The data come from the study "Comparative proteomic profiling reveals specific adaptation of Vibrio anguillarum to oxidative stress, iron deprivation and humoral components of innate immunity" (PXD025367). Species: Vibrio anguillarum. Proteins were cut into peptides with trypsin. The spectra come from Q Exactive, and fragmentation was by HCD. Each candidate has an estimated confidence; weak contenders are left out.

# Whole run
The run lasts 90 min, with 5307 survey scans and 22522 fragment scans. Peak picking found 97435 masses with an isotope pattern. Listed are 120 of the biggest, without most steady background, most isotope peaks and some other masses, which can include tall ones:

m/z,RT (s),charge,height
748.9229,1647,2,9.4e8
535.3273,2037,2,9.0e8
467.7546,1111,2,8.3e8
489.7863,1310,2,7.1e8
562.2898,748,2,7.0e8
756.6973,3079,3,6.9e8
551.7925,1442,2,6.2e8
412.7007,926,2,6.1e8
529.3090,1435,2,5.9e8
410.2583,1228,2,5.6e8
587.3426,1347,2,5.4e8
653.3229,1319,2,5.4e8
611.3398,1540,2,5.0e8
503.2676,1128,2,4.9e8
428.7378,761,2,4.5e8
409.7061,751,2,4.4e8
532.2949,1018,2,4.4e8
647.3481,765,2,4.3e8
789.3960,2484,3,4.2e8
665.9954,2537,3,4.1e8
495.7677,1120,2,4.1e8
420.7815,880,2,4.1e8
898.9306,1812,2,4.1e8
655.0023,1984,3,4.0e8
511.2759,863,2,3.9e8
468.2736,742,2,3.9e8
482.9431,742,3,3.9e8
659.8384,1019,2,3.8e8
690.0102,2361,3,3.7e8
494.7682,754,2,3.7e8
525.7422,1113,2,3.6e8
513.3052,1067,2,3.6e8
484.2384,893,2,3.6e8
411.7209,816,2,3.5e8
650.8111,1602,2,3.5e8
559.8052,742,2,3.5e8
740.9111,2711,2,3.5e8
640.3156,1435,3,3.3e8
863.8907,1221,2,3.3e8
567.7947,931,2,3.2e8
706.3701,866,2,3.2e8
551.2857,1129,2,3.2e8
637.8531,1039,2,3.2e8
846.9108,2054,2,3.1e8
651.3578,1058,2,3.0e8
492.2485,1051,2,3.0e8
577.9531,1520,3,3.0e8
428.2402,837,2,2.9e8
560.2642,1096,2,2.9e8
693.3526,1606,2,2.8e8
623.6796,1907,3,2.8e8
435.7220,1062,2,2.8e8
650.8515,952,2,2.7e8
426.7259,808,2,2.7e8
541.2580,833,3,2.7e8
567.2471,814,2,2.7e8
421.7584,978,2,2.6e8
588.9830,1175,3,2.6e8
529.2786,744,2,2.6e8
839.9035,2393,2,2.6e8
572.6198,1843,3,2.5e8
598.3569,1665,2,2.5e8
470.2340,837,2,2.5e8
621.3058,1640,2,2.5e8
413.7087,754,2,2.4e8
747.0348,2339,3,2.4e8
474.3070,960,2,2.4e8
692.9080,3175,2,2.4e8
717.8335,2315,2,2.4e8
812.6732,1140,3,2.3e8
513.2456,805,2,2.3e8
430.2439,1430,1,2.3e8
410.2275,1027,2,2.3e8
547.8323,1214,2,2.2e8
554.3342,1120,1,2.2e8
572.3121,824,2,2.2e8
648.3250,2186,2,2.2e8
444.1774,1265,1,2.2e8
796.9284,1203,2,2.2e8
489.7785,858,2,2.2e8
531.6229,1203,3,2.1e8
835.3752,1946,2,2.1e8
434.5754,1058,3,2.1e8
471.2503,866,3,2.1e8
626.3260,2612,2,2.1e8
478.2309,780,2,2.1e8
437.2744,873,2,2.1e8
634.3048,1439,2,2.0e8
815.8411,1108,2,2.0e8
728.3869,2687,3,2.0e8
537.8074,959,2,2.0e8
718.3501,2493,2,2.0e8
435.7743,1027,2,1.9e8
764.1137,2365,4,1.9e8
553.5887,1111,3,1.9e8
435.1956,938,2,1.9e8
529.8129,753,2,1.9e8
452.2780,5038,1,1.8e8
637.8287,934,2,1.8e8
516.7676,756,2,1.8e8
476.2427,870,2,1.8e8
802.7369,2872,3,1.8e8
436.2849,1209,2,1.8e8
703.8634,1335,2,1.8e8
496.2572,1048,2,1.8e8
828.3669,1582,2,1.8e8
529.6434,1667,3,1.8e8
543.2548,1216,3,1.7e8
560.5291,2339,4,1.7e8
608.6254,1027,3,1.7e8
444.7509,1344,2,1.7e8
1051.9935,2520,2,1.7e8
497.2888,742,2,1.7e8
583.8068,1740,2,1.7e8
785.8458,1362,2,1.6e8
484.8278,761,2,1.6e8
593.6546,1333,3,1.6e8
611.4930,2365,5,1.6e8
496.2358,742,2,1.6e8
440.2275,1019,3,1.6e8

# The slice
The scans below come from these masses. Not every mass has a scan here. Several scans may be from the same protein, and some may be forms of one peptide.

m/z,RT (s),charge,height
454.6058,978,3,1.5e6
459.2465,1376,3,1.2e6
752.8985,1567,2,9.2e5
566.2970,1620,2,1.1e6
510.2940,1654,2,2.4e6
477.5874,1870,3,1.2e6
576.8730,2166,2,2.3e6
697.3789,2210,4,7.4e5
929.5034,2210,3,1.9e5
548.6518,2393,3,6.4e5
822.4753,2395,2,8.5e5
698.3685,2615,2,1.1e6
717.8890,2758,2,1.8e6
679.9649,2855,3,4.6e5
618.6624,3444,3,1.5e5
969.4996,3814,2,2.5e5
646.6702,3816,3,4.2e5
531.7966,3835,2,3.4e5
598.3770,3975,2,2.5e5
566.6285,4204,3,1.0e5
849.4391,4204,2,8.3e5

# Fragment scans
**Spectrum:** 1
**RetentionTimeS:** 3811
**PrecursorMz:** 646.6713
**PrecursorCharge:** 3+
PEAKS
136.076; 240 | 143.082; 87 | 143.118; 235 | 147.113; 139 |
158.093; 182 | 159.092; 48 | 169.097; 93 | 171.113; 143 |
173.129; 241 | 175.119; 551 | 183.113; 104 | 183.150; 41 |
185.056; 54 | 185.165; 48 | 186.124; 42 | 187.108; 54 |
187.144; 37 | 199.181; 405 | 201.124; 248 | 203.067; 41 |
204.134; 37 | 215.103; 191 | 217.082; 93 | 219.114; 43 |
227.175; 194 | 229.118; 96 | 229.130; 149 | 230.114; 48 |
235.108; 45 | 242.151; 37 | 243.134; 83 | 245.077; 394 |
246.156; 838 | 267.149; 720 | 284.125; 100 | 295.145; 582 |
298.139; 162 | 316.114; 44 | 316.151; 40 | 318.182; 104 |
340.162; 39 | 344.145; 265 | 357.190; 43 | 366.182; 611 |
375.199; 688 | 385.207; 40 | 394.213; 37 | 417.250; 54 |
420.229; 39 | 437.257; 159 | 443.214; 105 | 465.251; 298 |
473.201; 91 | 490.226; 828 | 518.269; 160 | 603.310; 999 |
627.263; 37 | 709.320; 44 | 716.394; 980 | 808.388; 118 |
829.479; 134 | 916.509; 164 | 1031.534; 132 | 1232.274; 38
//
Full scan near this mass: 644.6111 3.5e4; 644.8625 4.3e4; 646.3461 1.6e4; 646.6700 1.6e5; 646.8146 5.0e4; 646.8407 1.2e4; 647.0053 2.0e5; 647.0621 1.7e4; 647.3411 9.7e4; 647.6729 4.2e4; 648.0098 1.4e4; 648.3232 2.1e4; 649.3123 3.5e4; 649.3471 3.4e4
Peptide call: FFAVVDEVDSILIDEAR, confident, 99%
Source protein: Protein translocase subunit SecA (secA, A0ABR9Z3L9)
Ions assigned: internal AV-CO (143.118), y1-NH3 (158.093), internal AV (171.113), internal SI-CO (173.129), y1 (175.119), internal SI-H2O (183.113), internal DS-H2O (185.056), internal VD-CO (187.108), internal IL-CO (199.181), internal SI (201.124), internal DS (203.067), internal VD (215.103), internal DE-CO (217.082), internal FA (219.114), internal IL (227.175), internal EV (229.118), y2-NH3 (229.130), internal DE (245.077), y2 (246.156), a2 (267.149), b2 (295.145), internal DSI-H2O (298.139), internal DEA (316.114), internal DSI (316.151), internal FAV (318.182), internal VDE (344.145), y3-H2O (357.190), b3 (366.182), y3 (375.199), internal AVVD (385.207), internal FAVV (417.250), a4 (437.257), internal VVDE (443.214), b4 (465.251), y4-NH3 (473.201), y4 (490.226), y5 (603.310), y6 (716.394), b7 (808.388), y7 (829.479), y8 (916.509), y9 (1031.534)

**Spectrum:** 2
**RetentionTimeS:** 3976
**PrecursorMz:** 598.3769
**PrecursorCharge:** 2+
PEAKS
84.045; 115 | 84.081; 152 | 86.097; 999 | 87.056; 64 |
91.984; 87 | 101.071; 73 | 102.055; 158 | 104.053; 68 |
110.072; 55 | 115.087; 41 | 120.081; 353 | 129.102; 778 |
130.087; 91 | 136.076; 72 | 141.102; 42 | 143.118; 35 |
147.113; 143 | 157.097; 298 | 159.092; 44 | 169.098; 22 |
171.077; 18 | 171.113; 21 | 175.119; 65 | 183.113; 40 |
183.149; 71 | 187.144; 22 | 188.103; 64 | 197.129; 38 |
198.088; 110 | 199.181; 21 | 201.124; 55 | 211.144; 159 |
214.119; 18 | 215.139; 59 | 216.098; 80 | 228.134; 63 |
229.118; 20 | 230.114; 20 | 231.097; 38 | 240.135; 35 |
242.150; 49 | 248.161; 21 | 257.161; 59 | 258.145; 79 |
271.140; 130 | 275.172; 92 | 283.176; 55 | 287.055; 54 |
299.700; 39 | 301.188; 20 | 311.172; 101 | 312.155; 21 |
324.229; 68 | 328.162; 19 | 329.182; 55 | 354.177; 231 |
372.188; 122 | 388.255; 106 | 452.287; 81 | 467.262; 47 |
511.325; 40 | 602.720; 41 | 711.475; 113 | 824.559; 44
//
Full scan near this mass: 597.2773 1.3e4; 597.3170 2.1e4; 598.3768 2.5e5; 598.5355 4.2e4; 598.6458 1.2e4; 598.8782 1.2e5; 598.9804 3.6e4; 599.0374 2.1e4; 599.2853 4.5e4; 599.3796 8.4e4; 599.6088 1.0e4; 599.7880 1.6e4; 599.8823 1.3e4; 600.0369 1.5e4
Peptide call: (carb)-INTLIPLLQK, fairly confident, 90%
Source protein: Protein translocase subunit SecA (secA, A0ABR9Z3L9)
Ions assigned: imm. Q-NH3 (84.045), imm. K-NH3 (84.081), imm. L/I (86.097), imm. N (87.056), imm. Q (101.071), a1 (129.102), y1-NH3 (130.087), y1 (147.113), b1 (157.097), internal IP-CO (183.149), internal TL-CO (187.144), internal NT-CO (188.103), internal TL-H2O (197.129), internal NT-H2O (198.088), internal IP (211.144), internal TL (215.139), internal NT (216.098), internal LQ (242.150), y2-H2O (257.161), y2-NH3 (258.145), b2 (271.140), y2 (275.172), y5 2+ (299.700), internal NTL-H2O (311.172), internal LIP (324.229), internal NTL (329.182), b3-H2O (354.177), b3 (372.188), y3 (388.255), internal PLLQ (452.287), b4-H2O (467.262), y9-H2O 2+ (511.325), y6 (711.475), y7 (824.559)

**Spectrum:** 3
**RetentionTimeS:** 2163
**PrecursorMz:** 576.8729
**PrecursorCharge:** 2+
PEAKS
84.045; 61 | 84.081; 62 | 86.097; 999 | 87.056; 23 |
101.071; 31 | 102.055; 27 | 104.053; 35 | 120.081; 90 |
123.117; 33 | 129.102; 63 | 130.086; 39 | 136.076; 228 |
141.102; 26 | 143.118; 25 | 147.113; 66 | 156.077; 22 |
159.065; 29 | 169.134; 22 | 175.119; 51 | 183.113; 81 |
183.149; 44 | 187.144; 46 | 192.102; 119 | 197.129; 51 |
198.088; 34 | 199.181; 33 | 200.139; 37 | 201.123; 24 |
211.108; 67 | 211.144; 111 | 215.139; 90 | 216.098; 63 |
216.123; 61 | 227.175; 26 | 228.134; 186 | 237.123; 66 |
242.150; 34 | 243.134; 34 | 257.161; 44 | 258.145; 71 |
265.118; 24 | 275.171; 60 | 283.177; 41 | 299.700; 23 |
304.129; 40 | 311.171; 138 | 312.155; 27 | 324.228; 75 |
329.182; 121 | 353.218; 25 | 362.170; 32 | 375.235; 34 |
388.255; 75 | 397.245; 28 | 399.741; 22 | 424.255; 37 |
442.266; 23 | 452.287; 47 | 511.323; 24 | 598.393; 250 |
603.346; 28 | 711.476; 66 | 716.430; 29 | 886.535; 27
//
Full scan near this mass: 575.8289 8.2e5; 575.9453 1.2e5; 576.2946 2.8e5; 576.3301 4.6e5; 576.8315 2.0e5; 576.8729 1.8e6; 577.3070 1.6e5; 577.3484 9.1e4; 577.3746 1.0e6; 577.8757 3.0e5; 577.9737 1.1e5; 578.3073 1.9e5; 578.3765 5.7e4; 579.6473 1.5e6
Relative to scan 2, the neutral mass is about 43.01 Da lighter. The peaks in common include scan 2's y1, y2, y3, y5 2+ and y6. Shifted by that mass: that scan's b2 to 228.134, b3 to 329.182.
Peptide call: INTLIPLLQK, confident, 99%
Source protein: Protein translocase subunit SecA (secA, A0ABR9Z3L9)
Ions assigned: imm. Q-NH3 (84.045), imm. K-NH3 (84.081), imm. L/I (86.097), imm. N (87.056), imm. Q (101.071), y1-H2O (129.102), y1-NH3 (130.086), y1 (147.113), internal IP-CO (183.149), internal TL-CO (187.144), internal TL-H2O (197.129), internal NT-H2O (198.088), internal LI-CO (199.181), a2 (200.139), b2-NH3 (211.108), internal IP (211.144), internal TL (215.139), internal NT (216.098), internal LI (227.175), b2 (228.134), internal LQ (242.150), y2-H2O (257.161), y2-NH3 (258.145), y2 (275.171), y5 2+ (299.700), b3-H2O (311.171), b3-NH3 (312.155), internal LIP (324.228), b3 (329.182), y3 (388.255), b4-H2O (424.255), b4 (442.266), internal PLLQ (452.287), y9-H2O 2+ (511.323), y5 (598.393), y6 (711.476)

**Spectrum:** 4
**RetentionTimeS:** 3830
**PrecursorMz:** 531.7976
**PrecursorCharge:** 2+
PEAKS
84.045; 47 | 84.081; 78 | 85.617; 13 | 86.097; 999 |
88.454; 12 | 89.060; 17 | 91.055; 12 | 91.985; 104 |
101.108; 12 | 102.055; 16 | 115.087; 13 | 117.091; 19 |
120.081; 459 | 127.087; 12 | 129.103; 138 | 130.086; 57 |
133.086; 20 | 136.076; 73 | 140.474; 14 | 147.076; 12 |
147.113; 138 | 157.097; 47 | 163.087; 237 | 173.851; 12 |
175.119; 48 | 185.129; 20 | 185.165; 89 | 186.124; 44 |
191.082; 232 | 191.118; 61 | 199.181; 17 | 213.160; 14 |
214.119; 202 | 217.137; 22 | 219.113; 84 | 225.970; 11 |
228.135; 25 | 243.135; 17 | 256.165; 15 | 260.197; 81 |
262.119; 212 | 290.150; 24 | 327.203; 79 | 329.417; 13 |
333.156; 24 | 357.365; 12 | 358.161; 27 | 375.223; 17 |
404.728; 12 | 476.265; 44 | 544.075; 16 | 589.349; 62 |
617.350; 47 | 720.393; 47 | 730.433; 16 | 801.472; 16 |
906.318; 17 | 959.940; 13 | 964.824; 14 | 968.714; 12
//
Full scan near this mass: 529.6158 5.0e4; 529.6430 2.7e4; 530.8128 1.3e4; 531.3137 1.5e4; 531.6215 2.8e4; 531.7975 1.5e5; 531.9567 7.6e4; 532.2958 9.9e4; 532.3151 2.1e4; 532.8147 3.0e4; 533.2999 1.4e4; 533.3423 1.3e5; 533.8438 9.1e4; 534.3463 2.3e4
Peptide call: (carb)-FAAIIEDIK, fairly confident, 85%
Source protein: Protein translocase subunit SecA (secA, A0ABR9Z3L9)
Ions assigned: imm. E-H2O (84.045), imm. K-NH3 (84.081), imm. L/I (86.097), imm. K (101.108), imm. E (102.055), imm. F (120.081), y1-H2O (129.103), y1-NH3 (130.086), y1 (147.113), a1 (163.087), internal AI (185.129), b1 (191.082), internal IE (243.135), internal AAI (256.165), y2 (260.197), b2 (262.119), b3 (333.156), internal IED (358.161), y3 (375.223), y5 (617.350), y6 (730.433), y7 (801.472)

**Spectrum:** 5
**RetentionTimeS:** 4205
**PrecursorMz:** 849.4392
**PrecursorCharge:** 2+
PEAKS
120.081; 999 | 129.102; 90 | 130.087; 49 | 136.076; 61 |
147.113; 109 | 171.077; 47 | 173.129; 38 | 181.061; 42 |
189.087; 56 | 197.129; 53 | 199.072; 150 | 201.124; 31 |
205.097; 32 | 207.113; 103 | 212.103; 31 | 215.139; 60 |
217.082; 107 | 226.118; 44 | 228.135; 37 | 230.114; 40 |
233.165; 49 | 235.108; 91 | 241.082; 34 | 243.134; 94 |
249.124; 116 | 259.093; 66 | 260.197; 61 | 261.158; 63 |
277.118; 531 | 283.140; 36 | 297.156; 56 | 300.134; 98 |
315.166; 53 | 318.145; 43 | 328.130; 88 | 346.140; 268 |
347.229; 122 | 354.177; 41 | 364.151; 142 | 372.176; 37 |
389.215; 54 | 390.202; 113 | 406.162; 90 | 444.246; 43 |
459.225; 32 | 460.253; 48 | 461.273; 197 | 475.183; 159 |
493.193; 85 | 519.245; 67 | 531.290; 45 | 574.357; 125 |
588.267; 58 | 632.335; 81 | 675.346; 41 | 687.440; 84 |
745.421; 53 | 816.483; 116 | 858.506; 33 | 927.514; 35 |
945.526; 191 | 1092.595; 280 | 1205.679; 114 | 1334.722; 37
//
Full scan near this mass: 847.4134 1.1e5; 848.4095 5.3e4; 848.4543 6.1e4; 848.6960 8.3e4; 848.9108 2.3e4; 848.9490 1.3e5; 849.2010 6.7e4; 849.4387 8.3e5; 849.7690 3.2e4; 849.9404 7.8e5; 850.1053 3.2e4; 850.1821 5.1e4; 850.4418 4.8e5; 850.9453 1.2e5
Peptide call: ESFELFEELLNSLK, confident, 99%
Source protein: Protein translocase subunit SecA (secA, A0ABR9Z3L9)
Ions assigned: imm. F (120.081), y1-H2O (129.102), y1-NH3 (130.087), y1 (147.113), internal SL-CO (173.129), a2 (189.087), b2-H2O (199.072), internal SL (201.124), internal SF-CO (207.113), internal EL-CO (215.139), b2 (217.082), internal LN (228.135), internal LF-CO (233.165), internal SF (235.108), internal EE-H2O (241.082), internal EL (243.134), internal FE-CO (249.124), internal EE (259.093), y2 (260.197), internal LF (261.158), internal FE (277.118), internal LNS-H2O (297.156), internal LNS (315.166), b3-H2O (346.140), y3 (347.229), b3 (364.151), internal EEL (372.176), internal FEL (390.202), internal FEE (406.162), y4-NH3 (444.246), y4 (461.273), b4-H2O (475.183), b4 (493.193), internal ELFE (519.245), y5 (574.357), b5-H2O (588.267), y6 (687.440), y7 (816.483), y8-H2O (927.514), y8 (945.526), y9 (1092.595), y10 (1205.679), y11 (1334.722)

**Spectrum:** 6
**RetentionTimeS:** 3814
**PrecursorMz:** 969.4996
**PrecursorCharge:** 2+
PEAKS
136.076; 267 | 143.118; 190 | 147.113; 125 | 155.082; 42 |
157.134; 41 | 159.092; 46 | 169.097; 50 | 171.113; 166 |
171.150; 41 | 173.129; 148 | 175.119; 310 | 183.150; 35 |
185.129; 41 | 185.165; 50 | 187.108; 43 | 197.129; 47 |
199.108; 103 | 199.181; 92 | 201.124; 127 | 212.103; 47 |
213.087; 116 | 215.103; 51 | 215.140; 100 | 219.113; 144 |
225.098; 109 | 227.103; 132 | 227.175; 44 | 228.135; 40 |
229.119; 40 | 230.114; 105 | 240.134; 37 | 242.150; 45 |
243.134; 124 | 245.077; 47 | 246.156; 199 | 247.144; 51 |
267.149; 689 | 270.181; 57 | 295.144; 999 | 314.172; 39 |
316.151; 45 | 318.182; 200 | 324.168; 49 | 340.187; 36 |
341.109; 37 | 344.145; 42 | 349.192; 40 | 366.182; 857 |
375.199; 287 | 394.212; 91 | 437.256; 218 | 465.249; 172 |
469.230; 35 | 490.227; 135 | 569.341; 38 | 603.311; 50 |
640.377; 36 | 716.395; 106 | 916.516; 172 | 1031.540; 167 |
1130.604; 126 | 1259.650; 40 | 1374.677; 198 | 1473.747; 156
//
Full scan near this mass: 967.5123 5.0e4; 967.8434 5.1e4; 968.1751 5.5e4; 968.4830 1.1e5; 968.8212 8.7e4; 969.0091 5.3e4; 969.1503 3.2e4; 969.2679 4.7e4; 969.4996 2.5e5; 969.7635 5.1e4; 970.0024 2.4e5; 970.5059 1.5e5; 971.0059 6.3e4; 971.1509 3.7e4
Same neutral mass as scan 1, in a different charge state and at about the same time. Shared peaks include that scan's y1, y2, y3, y4, y5, y6, y8 and y9.
Peptide call: FFAVVDEVDSILIDEAR, confident, 99%
Source protein: Protein translocase subunit SecA (secA, A0ABR9Z3L9)
Ions assigned: internal AV-CO (143.118), internal AV (171.113), internal SI-CO (173.129), y1 (175.119), internal VD-CO (187.108), internal IL-CO (199.181), internal SI (201.124), internal VD (215.103), internal FA (219.113), internal IL (227.175), internal EV (229.119), internal DE (245.077), y2 (246.156), a2 (267.149), internal AVV (270.181), b2 (295.144), internal VVD (314.172), internal DSI (316.151), internal FAV (318.182), internal VDE (344.145), b3 (366.182), y3 (375.199), a4 (437.256), b4 (465.249), y4 (490.227), y5 (603.311), y6 (716.395), y8 (916.516), y9 (1031.540), y10 (1130.604), y11 (1259.650), y12 (1374.677), y13 (1473.747)

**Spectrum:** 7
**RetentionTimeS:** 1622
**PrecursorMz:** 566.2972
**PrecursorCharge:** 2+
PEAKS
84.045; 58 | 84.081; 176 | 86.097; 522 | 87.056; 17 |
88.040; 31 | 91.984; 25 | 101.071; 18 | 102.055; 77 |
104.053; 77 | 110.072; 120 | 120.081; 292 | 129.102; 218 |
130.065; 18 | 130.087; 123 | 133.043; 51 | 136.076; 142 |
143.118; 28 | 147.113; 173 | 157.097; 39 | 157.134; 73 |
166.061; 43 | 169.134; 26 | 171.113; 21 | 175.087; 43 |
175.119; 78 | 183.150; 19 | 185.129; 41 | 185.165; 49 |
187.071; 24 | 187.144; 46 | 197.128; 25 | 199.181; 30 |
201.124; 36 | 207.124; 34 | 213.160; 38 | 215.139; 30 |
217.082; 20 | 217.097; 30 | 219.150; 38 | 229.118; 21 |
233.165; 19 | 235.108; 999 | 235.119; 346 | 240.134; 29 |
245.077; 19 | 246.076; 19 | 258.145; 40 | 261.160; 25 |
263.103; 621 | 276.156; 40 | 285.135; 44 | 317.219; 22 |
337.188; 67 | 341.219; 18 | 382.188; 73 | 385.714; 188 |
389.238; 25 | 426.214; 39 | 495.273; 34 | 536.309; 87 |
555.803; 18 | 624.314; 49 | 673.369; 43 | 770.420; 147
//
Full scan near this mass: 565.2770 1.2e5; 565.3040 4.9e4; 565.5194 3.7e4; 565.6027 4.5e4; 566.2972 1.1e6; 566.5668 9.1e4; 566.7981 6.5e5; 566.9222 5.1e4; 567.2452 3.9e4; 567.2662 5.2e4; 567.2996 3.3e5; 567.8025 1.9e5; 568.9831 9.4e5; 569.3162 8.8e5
Peptide call: DFVPHFLEK, confident, 99%
Source protein: Ferric anguibactin-binding protein (JM22, Q79JZ2)
Ions assigned: imm. E-H2O (84.045), imm. K-NH3 (84.081), imm. L/I (86.097), a1 (88.040), imm. E (102.055), imm. H (110.072), imm. F (120.081), y1-H2O (129.102), y1-NH3 (130.087), y1 (147.113), internal VP-CO (169.134), internal VP (197.128), internal PH-CO (207.124), internal FL-CO (233.165), a2 (235.108), internal PH (235.119), y2-H2O (258.145), internal FL (261.160), b2 (263.103), y2 (276.156), internal HF (285.135), y5 2+ (337.188), internal PHF (382.188), y6 2+ (385.714), y3 (389.238), internal PHFL (495.273), y4 (536.309), internal PHFLE (624.314), y5 (673.369), y6 (770.420)

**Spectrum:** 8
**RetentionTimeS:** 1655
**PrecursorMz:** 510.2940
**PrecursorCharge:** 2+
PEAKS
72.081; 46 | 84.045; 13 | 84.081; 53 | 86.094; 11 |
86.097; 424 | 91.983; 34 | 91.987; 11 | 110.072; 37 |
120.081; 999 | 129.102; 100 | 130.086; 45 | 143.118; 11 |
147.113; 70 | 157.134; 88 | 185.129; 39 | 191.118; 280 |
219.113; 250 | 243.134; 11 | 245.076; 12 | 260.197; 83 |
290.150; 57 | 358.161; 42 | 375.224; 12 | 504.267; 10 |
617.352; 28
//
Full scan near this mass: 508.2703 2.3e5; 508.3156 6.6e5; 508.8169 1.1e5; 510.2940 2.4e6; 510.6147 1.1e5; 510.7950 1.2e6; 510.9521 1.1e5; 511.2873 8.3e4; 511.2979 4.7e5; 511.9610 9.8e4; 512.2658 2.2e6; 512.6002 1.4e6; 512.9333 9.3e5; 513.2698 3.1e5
Relative to scan 4, the neutral mass is about 43.01 Da lighter. The peaks in common include scan 4's y1, y2, y3 and y5. Shifted by that mass: scan 4's b2 to 219.113, b3 to 290.150.
Peptide call: FAAIIEDIK, confident, 99%
Source protein: Protein translocase subunit SecA (secA, A0ABR9Z3L9)
Ions assigned: imm. E-H2O (84.045), imm. K-NH3 (84.081), imm. L/I (86.097), imm. F (120.081), y1-H2O (129.102), y1-NH3 (130.086), y1 (147.113), internal AI-CO (157.134), internal AI (185.129), a2 (191.118), b2 (219.113), internal IE (243.134), internal ED (245.076), y2 (260.197), b3 (290.150), internal IED (358.161), y3 (375.224), y4 (504.267), y5 (617.352)

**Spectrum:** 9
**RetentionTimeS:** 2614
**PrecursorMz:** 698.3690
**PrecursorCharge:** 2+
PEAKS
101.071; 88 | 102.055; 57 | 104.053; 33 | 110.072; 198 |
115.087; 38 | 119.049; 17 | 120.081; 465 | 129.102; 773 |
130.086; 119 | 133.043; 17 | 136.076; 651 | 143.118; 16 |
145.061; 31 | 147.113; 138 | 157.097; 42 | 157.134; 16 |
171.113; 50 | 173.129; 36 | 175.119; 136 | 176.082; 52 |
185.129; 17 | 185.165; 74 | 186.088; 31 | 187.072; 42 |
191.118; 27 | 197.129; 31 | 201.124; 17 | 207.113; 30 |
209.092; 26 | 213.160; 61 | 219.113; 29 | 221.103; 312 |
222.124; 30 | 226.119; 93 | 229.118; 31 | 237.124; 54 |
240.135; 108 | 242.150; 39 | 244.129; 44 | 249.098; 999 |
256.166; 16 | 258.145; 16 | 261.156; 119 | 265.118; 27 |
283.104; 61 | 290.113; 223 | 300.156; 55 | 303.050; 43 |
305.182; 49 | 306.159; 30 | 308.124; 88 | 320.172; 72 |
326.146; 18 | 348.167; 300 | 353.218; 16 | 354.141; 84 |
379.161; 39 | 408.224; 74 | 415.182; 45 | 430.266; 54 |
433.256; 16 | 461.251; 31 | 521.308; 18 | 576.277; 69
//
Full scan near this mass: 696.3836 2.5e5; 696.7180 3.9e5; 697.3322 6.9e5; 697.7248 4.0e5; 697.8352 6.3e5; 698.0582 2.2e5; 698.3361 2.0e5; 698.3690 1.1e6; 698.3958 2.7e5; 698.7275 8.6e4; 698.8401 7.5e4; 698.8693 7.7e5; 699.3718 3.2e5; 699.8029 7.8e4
Peptide call: (pyro)-QHVIDLGEIFNK, confident, 99%
Source protein: Ferric anguibactin-binding protein (JM22, Q79JZ2)
Ions assigned: imm. Q (101.071), imm. E (102.055), imm. H (110.072), imm. F (120.081), y1-H2O (129.102), y1-NH3 (130.086), internal LG-CO (143.118), y1 (147.113), internal LG (171.113), internal VI-CO (185.165), internal GE (187.072), internal ID-CO (201.124), internal VI (213.160), a2 (221.103), internal ID (229.118), y2-NH3 (244.129), b2 (249.098), y2 (261.156), internal LGE (300.156), a3 (320.172), b3 (348.167), y3 (408.224), internal DLGE (415.182), a4 (433.256), b4 (461.251), y4 (521.308), b5 (576.277)

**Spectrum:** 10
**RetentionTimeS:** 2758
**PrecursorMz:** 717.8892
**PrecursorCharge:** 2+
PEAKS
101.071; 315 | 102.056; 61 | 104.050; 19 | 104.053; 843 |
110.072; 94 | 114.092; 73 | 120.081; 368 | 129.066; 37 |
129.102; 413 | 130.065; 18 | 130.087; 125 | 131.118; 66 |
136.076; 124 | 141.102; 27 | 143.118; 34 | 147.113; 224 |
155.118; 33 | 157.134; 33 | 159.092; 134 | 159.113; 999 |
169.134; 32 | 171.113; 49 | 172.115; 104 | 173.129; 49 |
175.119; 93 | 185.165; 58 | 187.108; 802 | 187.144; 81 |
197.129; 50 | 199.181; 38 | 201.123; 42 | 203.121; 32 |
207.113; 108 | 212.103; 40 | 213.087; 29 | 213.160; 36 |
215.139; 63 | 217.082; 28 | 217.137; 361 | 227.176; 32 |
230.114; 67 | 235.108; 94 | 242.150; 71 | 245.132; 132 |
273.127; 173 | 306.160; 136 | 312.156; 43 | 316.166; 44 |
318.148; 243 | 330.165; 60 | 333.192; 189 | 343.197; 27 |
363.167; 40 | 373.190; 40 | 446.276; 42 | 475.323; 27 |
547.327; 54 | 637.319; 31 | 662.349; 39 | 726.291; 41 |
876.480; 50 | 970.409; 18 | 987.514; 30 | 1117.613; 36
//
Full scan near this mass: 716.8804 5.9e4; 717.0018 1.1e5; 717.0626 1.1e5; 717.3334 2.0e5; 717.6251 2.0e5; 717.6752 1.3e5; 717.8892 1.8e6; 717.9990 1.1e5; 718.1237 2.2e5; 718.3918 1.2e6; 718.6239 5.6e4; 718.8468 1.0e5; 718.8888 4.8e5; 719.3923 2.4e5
Peptide call: SVMLQTLDTLWK, confident, 99%
Source protein: Protein translocase subunit SecA (secA, A0ABR9Z3L9)
Ions assigned: imm. Q (101.071), imm. M (104.053), y1-H2O (129.102), y1-NH3 (130.087), y1 (147.113), imm. W (159.092), a2 (159.113), b2 (187.108), internal TL-CO (187.144), internal TL-H2O (197.129), internal QT-H2O (212.103), internal TL (215.139), internal DT (217.082), internal ML-CO (217.137), internal QT (230.114), internal LQ (242.150), internal ML (245.132), internal TLD-H2O (312.156), y2-NH3 (316.166), b3 (318.148), internal TLD (330.165), y2 (333.192), internal LQT (343.197), internal MLQ (373.190), y3 (446.276), y4 (547.327), y5 (662.349), y7 (876.480), y8-NH3 (987.514)

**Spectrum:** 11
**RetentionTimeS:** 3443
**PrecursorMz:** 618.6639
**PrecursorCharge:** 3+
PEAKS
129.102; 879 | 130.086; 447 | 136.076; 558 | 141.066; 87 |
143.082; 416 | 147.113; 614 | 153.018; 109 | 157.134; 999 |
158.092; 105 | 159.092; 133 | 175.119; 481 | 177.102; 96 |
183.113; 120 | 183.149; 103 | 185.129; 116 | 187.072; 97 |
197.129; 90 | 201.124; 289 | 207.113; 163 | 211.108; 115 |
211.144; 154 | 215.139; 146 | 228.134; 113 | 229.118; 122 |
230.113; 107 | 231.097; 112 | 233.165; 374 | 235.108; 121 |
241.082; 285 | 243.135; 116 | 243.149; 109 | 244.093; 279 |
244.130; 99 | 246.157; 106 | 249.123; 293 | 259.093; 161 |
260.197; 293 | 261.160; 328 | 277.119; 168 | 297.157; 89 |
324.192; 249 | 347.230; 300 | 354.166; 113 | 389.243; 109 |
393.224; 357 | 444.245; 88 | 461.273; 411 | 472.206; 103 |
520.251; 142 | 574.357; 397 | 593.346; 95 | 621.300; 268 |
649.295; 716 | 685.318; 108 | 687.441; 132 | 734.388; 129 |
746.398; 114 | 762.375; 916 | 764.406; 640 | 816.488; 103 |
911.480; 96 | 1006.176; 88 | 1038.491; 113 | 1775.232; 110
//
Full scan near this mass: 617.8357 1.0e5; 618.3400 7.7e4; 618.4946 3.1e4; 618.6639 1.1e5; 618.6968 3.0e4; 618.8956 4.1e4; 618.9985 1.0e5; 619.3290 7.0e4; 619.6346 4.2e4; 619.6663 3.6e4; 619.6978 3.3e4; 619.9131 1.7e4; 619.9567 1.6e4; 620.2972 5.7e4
Against scan 5, the neutral mass is about 156.11 Da heavier. Shared peaks include scan 5's y1, y2, y3, y4, y5, y6 and y7. Shifted by that mass: that scan's b3 to 520.251 (b4 here), b4 to 649.295 (b5 here).
Peptide call: RESFELFEELLNSLK, confident, 99%
Source protein: Protein translocase subunit SecA (secA, A0ABR9Z3L9)
Ions assigned: y1-H2O (129.102), y1-NH3 (130.086), y1 (147.113), y2 (260.197), y3 (347.230), y4-NH3 (444.245), y4 (461.273), b4 (520.251), y5 (574.357), a5 (621.300), b5 (649.295), y6 (687.441), a6 (734.388), b6 (762.375), y7 (816.488), b8 (1038.491)

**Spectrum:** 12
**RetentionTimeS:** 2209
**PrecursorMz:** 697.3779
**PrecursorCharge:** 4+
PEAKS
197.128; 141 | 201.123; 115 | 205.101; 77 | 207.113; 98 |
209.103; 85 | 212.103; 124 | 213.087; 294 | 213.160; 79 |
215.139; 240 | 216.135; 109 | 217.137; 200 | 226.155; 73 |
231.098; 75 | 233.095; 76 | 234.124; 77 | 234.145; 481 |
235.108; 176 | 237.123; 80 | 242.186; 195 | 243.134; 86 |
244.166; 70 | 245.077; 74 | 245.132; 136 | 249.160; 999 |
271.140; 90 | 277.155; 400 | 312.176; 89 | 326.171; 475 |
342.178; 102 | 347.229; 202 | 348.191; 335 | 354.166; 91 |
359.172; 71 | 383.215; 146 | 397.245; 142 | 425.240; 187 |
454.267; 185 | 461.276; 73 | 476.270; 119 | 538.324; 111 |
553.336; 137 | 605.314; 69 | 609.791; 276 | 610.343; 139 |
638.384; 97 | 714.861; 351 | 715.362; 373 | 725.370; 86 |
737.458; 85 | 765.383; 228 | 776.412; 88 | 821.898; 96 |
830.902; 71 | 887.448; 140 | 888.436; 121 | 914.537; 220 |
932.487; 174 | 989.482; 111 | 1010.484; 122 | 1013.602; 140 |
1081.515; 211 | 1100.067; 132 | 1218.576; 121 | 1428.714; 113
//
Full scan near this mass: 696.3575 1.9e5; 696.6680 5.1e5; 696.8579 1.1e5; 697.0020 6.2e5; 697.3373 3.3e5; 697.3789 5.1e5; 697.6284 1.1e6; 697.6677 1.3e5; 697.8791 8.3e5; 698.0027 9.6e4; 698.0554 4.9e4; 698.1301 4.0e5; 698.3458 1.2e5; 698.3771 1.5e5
Peptide call: IYALKPDLVLMTPLHANQYEELSK, confident, 99%
Source protein: Ferric anguibactin-binding protein (JM22, Q79JZ2)
Ions assigned: internal LS (201.123), internal MT-CO (205.101), internal YA-CO (207.113), internal HA (209.103), internal PD (213.087), internal LV (213.160), internal EL-CO (215.139), y2-H2O (216.135), internal LM-CO (217.137), internal KP (226.155), internal MT (233.095), y2 (234.145), internal YA (235.108), internal LK (242.186), internal EL (243.134), internal LM (245.132), a2 (249.160), b2 (277.155), internal PDL (326.171), y3 (347.229), b3 (348.191), internal PDLV (425.240), internal LKPD (454.267), b4 (461.276), y4 (476.270), internal PDLVL (538.324), y5 (605.314), y10 2+ (609.791), y12 2+ (714.861), y12 2+ isotope (715.362), y13 2+ (765.383), y14-H2O 2+ (821.898), y14 2+ (830.902), y15 2+ (887.448), b8 (914.537), y8 (1010.484), b9 (1013.602), y9 (1081.515), y10 (1218.576), y12 (1428.714)
Probable second peptide in the scan: APNFTELYYTYDNIAHR [z=3] - y2 (312.176), y3 (383.215), y5 (610.343), y6 (725.370), y7 (888.436), y8 (989.482)

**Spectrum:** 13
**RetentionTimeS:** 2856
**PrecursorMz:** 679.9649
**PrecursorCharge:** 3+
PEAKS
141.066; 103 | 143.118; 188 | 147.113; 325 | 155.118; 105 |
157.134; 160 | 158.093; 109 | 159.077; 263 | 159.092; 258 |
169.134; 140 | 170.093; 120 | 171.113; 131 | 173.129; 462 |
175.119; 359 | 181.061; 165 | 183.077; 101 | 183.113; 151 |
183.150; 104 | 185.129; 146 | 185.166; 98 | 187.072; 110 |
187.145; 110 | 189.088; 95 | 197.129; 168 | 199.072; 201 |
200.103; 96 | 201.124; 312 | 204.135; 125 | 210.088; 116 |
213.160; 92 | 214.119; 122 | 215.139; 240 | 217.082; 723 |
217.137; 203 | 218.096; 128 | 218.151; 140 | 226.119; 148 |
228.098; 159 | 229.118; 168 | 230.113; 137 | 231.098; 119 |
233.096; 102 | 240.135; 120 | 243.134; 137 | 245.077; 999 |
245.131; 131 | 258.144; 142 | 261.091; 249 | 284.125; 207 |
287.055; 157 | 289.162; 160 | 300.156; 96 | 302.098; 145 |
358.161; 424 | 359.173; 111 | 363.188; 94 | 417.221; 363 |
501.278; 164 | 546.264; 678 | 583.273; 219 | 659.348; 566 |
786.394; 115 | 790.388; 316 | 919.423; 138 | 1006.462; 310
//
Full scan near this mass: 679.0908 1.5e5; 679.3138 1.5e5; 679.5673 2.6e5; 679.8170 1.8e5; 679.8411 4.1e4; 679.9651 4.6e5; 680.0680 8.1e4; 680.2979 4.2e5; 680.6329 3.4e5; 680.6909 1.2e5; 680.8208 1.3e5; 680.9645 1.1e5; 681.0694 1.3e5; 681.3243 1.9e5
Peptide call: DELMEADDISEMIEQNR, confident, 99%
Source protein: Protein translocase subunit SecA (secA, A0ABR9Z3L9)
Ions assigned: y1-NH3 (158.093), y1 (175.119), a2 (217.082), b2 (245.077), y2 (289.162), internal ADD (302.098), b3 (358.161), y3 (417.221), y4 (546.264), y5 (659.348), y6 (790.388), y7 (919.423), y8 (1006.462)

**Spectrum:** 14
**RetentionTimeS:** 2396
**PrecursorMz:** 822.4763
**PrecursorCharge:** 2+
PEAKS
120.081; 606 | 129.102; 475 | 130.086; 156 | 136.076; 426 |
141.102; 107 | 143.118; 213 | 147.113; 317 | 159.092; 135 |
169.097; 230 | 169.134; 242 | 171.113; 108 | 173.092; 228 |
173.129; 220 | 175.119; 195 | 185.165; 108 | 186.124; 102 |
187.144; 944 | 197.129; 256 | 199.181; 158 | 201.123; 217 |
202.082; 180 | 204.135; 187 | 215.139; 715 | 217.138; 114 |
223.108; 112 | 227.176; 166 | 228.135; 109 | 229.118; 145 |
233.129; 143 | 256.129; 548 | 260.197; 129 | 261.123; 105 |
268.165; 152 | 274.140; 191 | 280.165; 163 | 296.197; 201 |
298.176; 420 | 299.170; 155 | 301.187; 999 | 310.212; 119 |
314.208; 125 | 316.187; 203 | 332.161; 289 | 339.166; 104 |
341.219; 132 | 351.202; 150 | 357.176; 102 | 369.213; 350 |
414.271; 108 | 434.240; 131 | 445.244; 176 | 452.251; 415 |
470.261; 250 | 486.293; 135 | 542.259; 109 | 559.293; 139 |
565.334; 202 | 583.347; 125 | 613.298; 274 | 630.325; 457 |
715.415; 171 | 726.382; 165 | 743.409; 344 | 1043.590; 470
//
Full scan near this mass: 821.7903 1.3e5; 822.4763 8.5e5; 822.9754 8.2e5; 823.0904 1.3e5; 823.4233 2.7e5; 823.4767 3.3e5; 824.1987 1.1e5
Peptide call: TLTATLPAYLNALPGK, fairly confident, 90%
Source protein: Protein translocase subunit SecA (secA, A0ABR9Z3L9)
Ions assigned: y1-H2O (129.102), y1-NH3 (130.086), imm. Y (136.076), y1 (147.113), y2-H2O (186.124), a2 (187.144), b2-H2O (197.129), y2 (204.135), b2 (215.139), internal TAT-H2O (256.129), internal LPG (268.165), internal TAT (274.140), b3-H2O (298.176), internal LNA (299.170), y3 (301.187), b3 (316.187), internal PAY (332.161), b4-H2O (369.213), y4 (414.271), internal LPAY (445.244), b5-H2O (470.261), b6-H2O (583.347), internal PAYLNA (630.325), y10 (1043.590)

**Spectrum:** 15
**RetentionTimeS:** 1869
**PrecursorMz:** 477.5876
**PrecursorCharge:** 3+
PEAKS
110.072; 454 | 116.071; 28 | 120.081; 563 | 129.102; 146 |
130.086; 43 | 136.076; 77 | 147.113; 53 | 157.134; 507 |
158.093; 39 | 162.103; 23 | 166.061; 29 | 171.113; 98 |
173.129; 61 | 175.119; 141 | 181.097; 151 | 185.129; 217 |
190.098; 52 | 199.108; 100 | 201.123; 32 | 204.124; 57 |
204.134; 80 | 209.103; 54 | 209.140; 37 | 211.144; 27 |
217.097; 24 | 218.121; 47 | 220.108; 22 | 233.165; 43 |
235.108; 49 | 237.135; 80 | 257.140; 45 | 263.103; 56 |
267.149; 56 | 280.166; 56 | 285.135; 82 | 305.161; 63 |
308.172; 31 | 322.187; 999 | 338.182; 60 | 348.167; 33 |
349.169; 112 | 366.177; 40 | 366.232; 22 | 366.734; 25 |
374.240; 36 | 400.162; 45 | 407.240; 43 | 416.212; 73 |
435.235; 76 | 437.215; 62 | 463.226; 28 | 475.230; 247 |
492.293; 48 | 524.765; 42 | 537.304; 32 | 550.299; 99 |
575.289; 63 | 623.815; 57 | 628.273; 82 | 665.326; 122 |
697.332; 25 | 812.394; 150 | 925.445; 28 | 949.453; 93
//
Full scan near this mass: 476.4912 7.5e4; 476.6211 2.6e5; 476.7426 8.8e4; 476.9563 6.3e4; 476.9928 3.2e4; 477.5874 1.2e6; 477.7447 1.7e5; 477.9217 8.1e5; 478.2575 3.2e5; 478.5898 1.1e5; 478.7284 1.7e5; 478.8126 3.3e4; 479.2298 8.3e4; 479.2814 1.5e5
Peptide call: LAPTVHFDIDFR, confident, 99%
Source protein: Ferric anguibactin-binding protein (JM22, Q79JZ2)
Ions assigned: imm. H (110.072), imm. F (120.081), a2 (157.134), y1-NH3 (158.093), internal PT-CO (171.113), internal TV-CO (173.129), y1 (175.119), internal PT-H2O (181.097), b2 (185.129), internal PT (199.108), internal TV (201.123), internal VH-CO (209.140), internal FD-CO (235.108), internal VH (237.135), internal HF-CO (257.140), internal FD (263.103), internal HF (285.135), y2-NH3 (305.161), y2 (322.187), internal TVH (338.182), internal HFD (400.162), y10 3+ (416.212), internal PTVH (435.235), y3 (437.215), y7 2+ (475.230), y8 2+ (524.765), y4 (550.299), y9 2+ (575.289), y10 2+ (623.815), y5 (665.326), internal PTVHFD (697.332), y6 (812.394), y7 (949.453)
Probable second peptide in the scan: HAVIALTAIYGIGK [z=3] - y1 (147.113), y2 (204.134), b2 (209.103), b3 (308.172), y4 (374.240), b5 (492.293), y5 (537.304)

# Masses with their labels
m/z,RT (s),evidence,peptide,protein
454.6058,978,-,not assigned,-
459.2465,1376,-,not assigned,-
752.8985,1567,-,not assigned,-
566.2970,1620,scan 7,DFVPHFLEK,JM22
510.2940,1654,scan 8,FAAIIEDIK,secA
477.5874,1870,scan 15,LAPTVHFDIDFR,JM22
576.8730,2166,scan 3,INTLIPLLQK,secA
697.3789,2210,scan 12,IYALKPDLVLMTPLHANQYEELSK,JM22
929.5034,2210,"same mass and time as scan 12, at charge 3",IYALKPDLVLMTPLHANQYEELSK,JM22
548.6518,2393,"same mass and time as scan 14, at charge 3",TLTATLPAYLNALPGK,secA
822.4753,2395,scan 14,TLTATLPAYLNALPGK,secA
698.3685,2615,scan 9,(pyro)-QHVIDLGEIFNK,JM22
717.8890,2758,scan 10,SVMLQTLDTLWK,secA
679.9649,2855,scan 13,DELMEADDISEMIEQNR,secA
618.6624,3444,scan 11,RESFELFEELLNSLK,secA
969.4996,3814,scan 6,FFAVVDEVDSILIDEAR,secA
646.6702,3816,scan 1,FFAVVDEVDSILIDEAR,secA
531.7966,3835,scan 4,(carb)-FAAIIEDIK,secA
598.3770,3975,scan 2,(carb)-INTLIPLLQK,secA
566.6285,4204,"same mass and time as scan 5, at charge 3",ESFELFEELLNSLK,secA
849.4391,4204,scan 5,ESFELFEELLNSLK,secA

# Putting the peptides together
- Scans 1, 2, 3, 4, 5, 6, 8, 10, 11, 13 and 14: 8 peptides of Protein translocase subunit SecA (secA, A0ABR9Z3L9). These scans cover residues 109-124, 204-220, 239-248, 436-444, 664-680, 765-776 and 805-819 of its 908 residues.
- Scans 7, 9, 12 and 15: 4 peptides of Ferric anguibactin-binding protein (JM22, Q79JZ2). These scans cover residues 82-90, 111-146 and 158-169 of its 322 residues.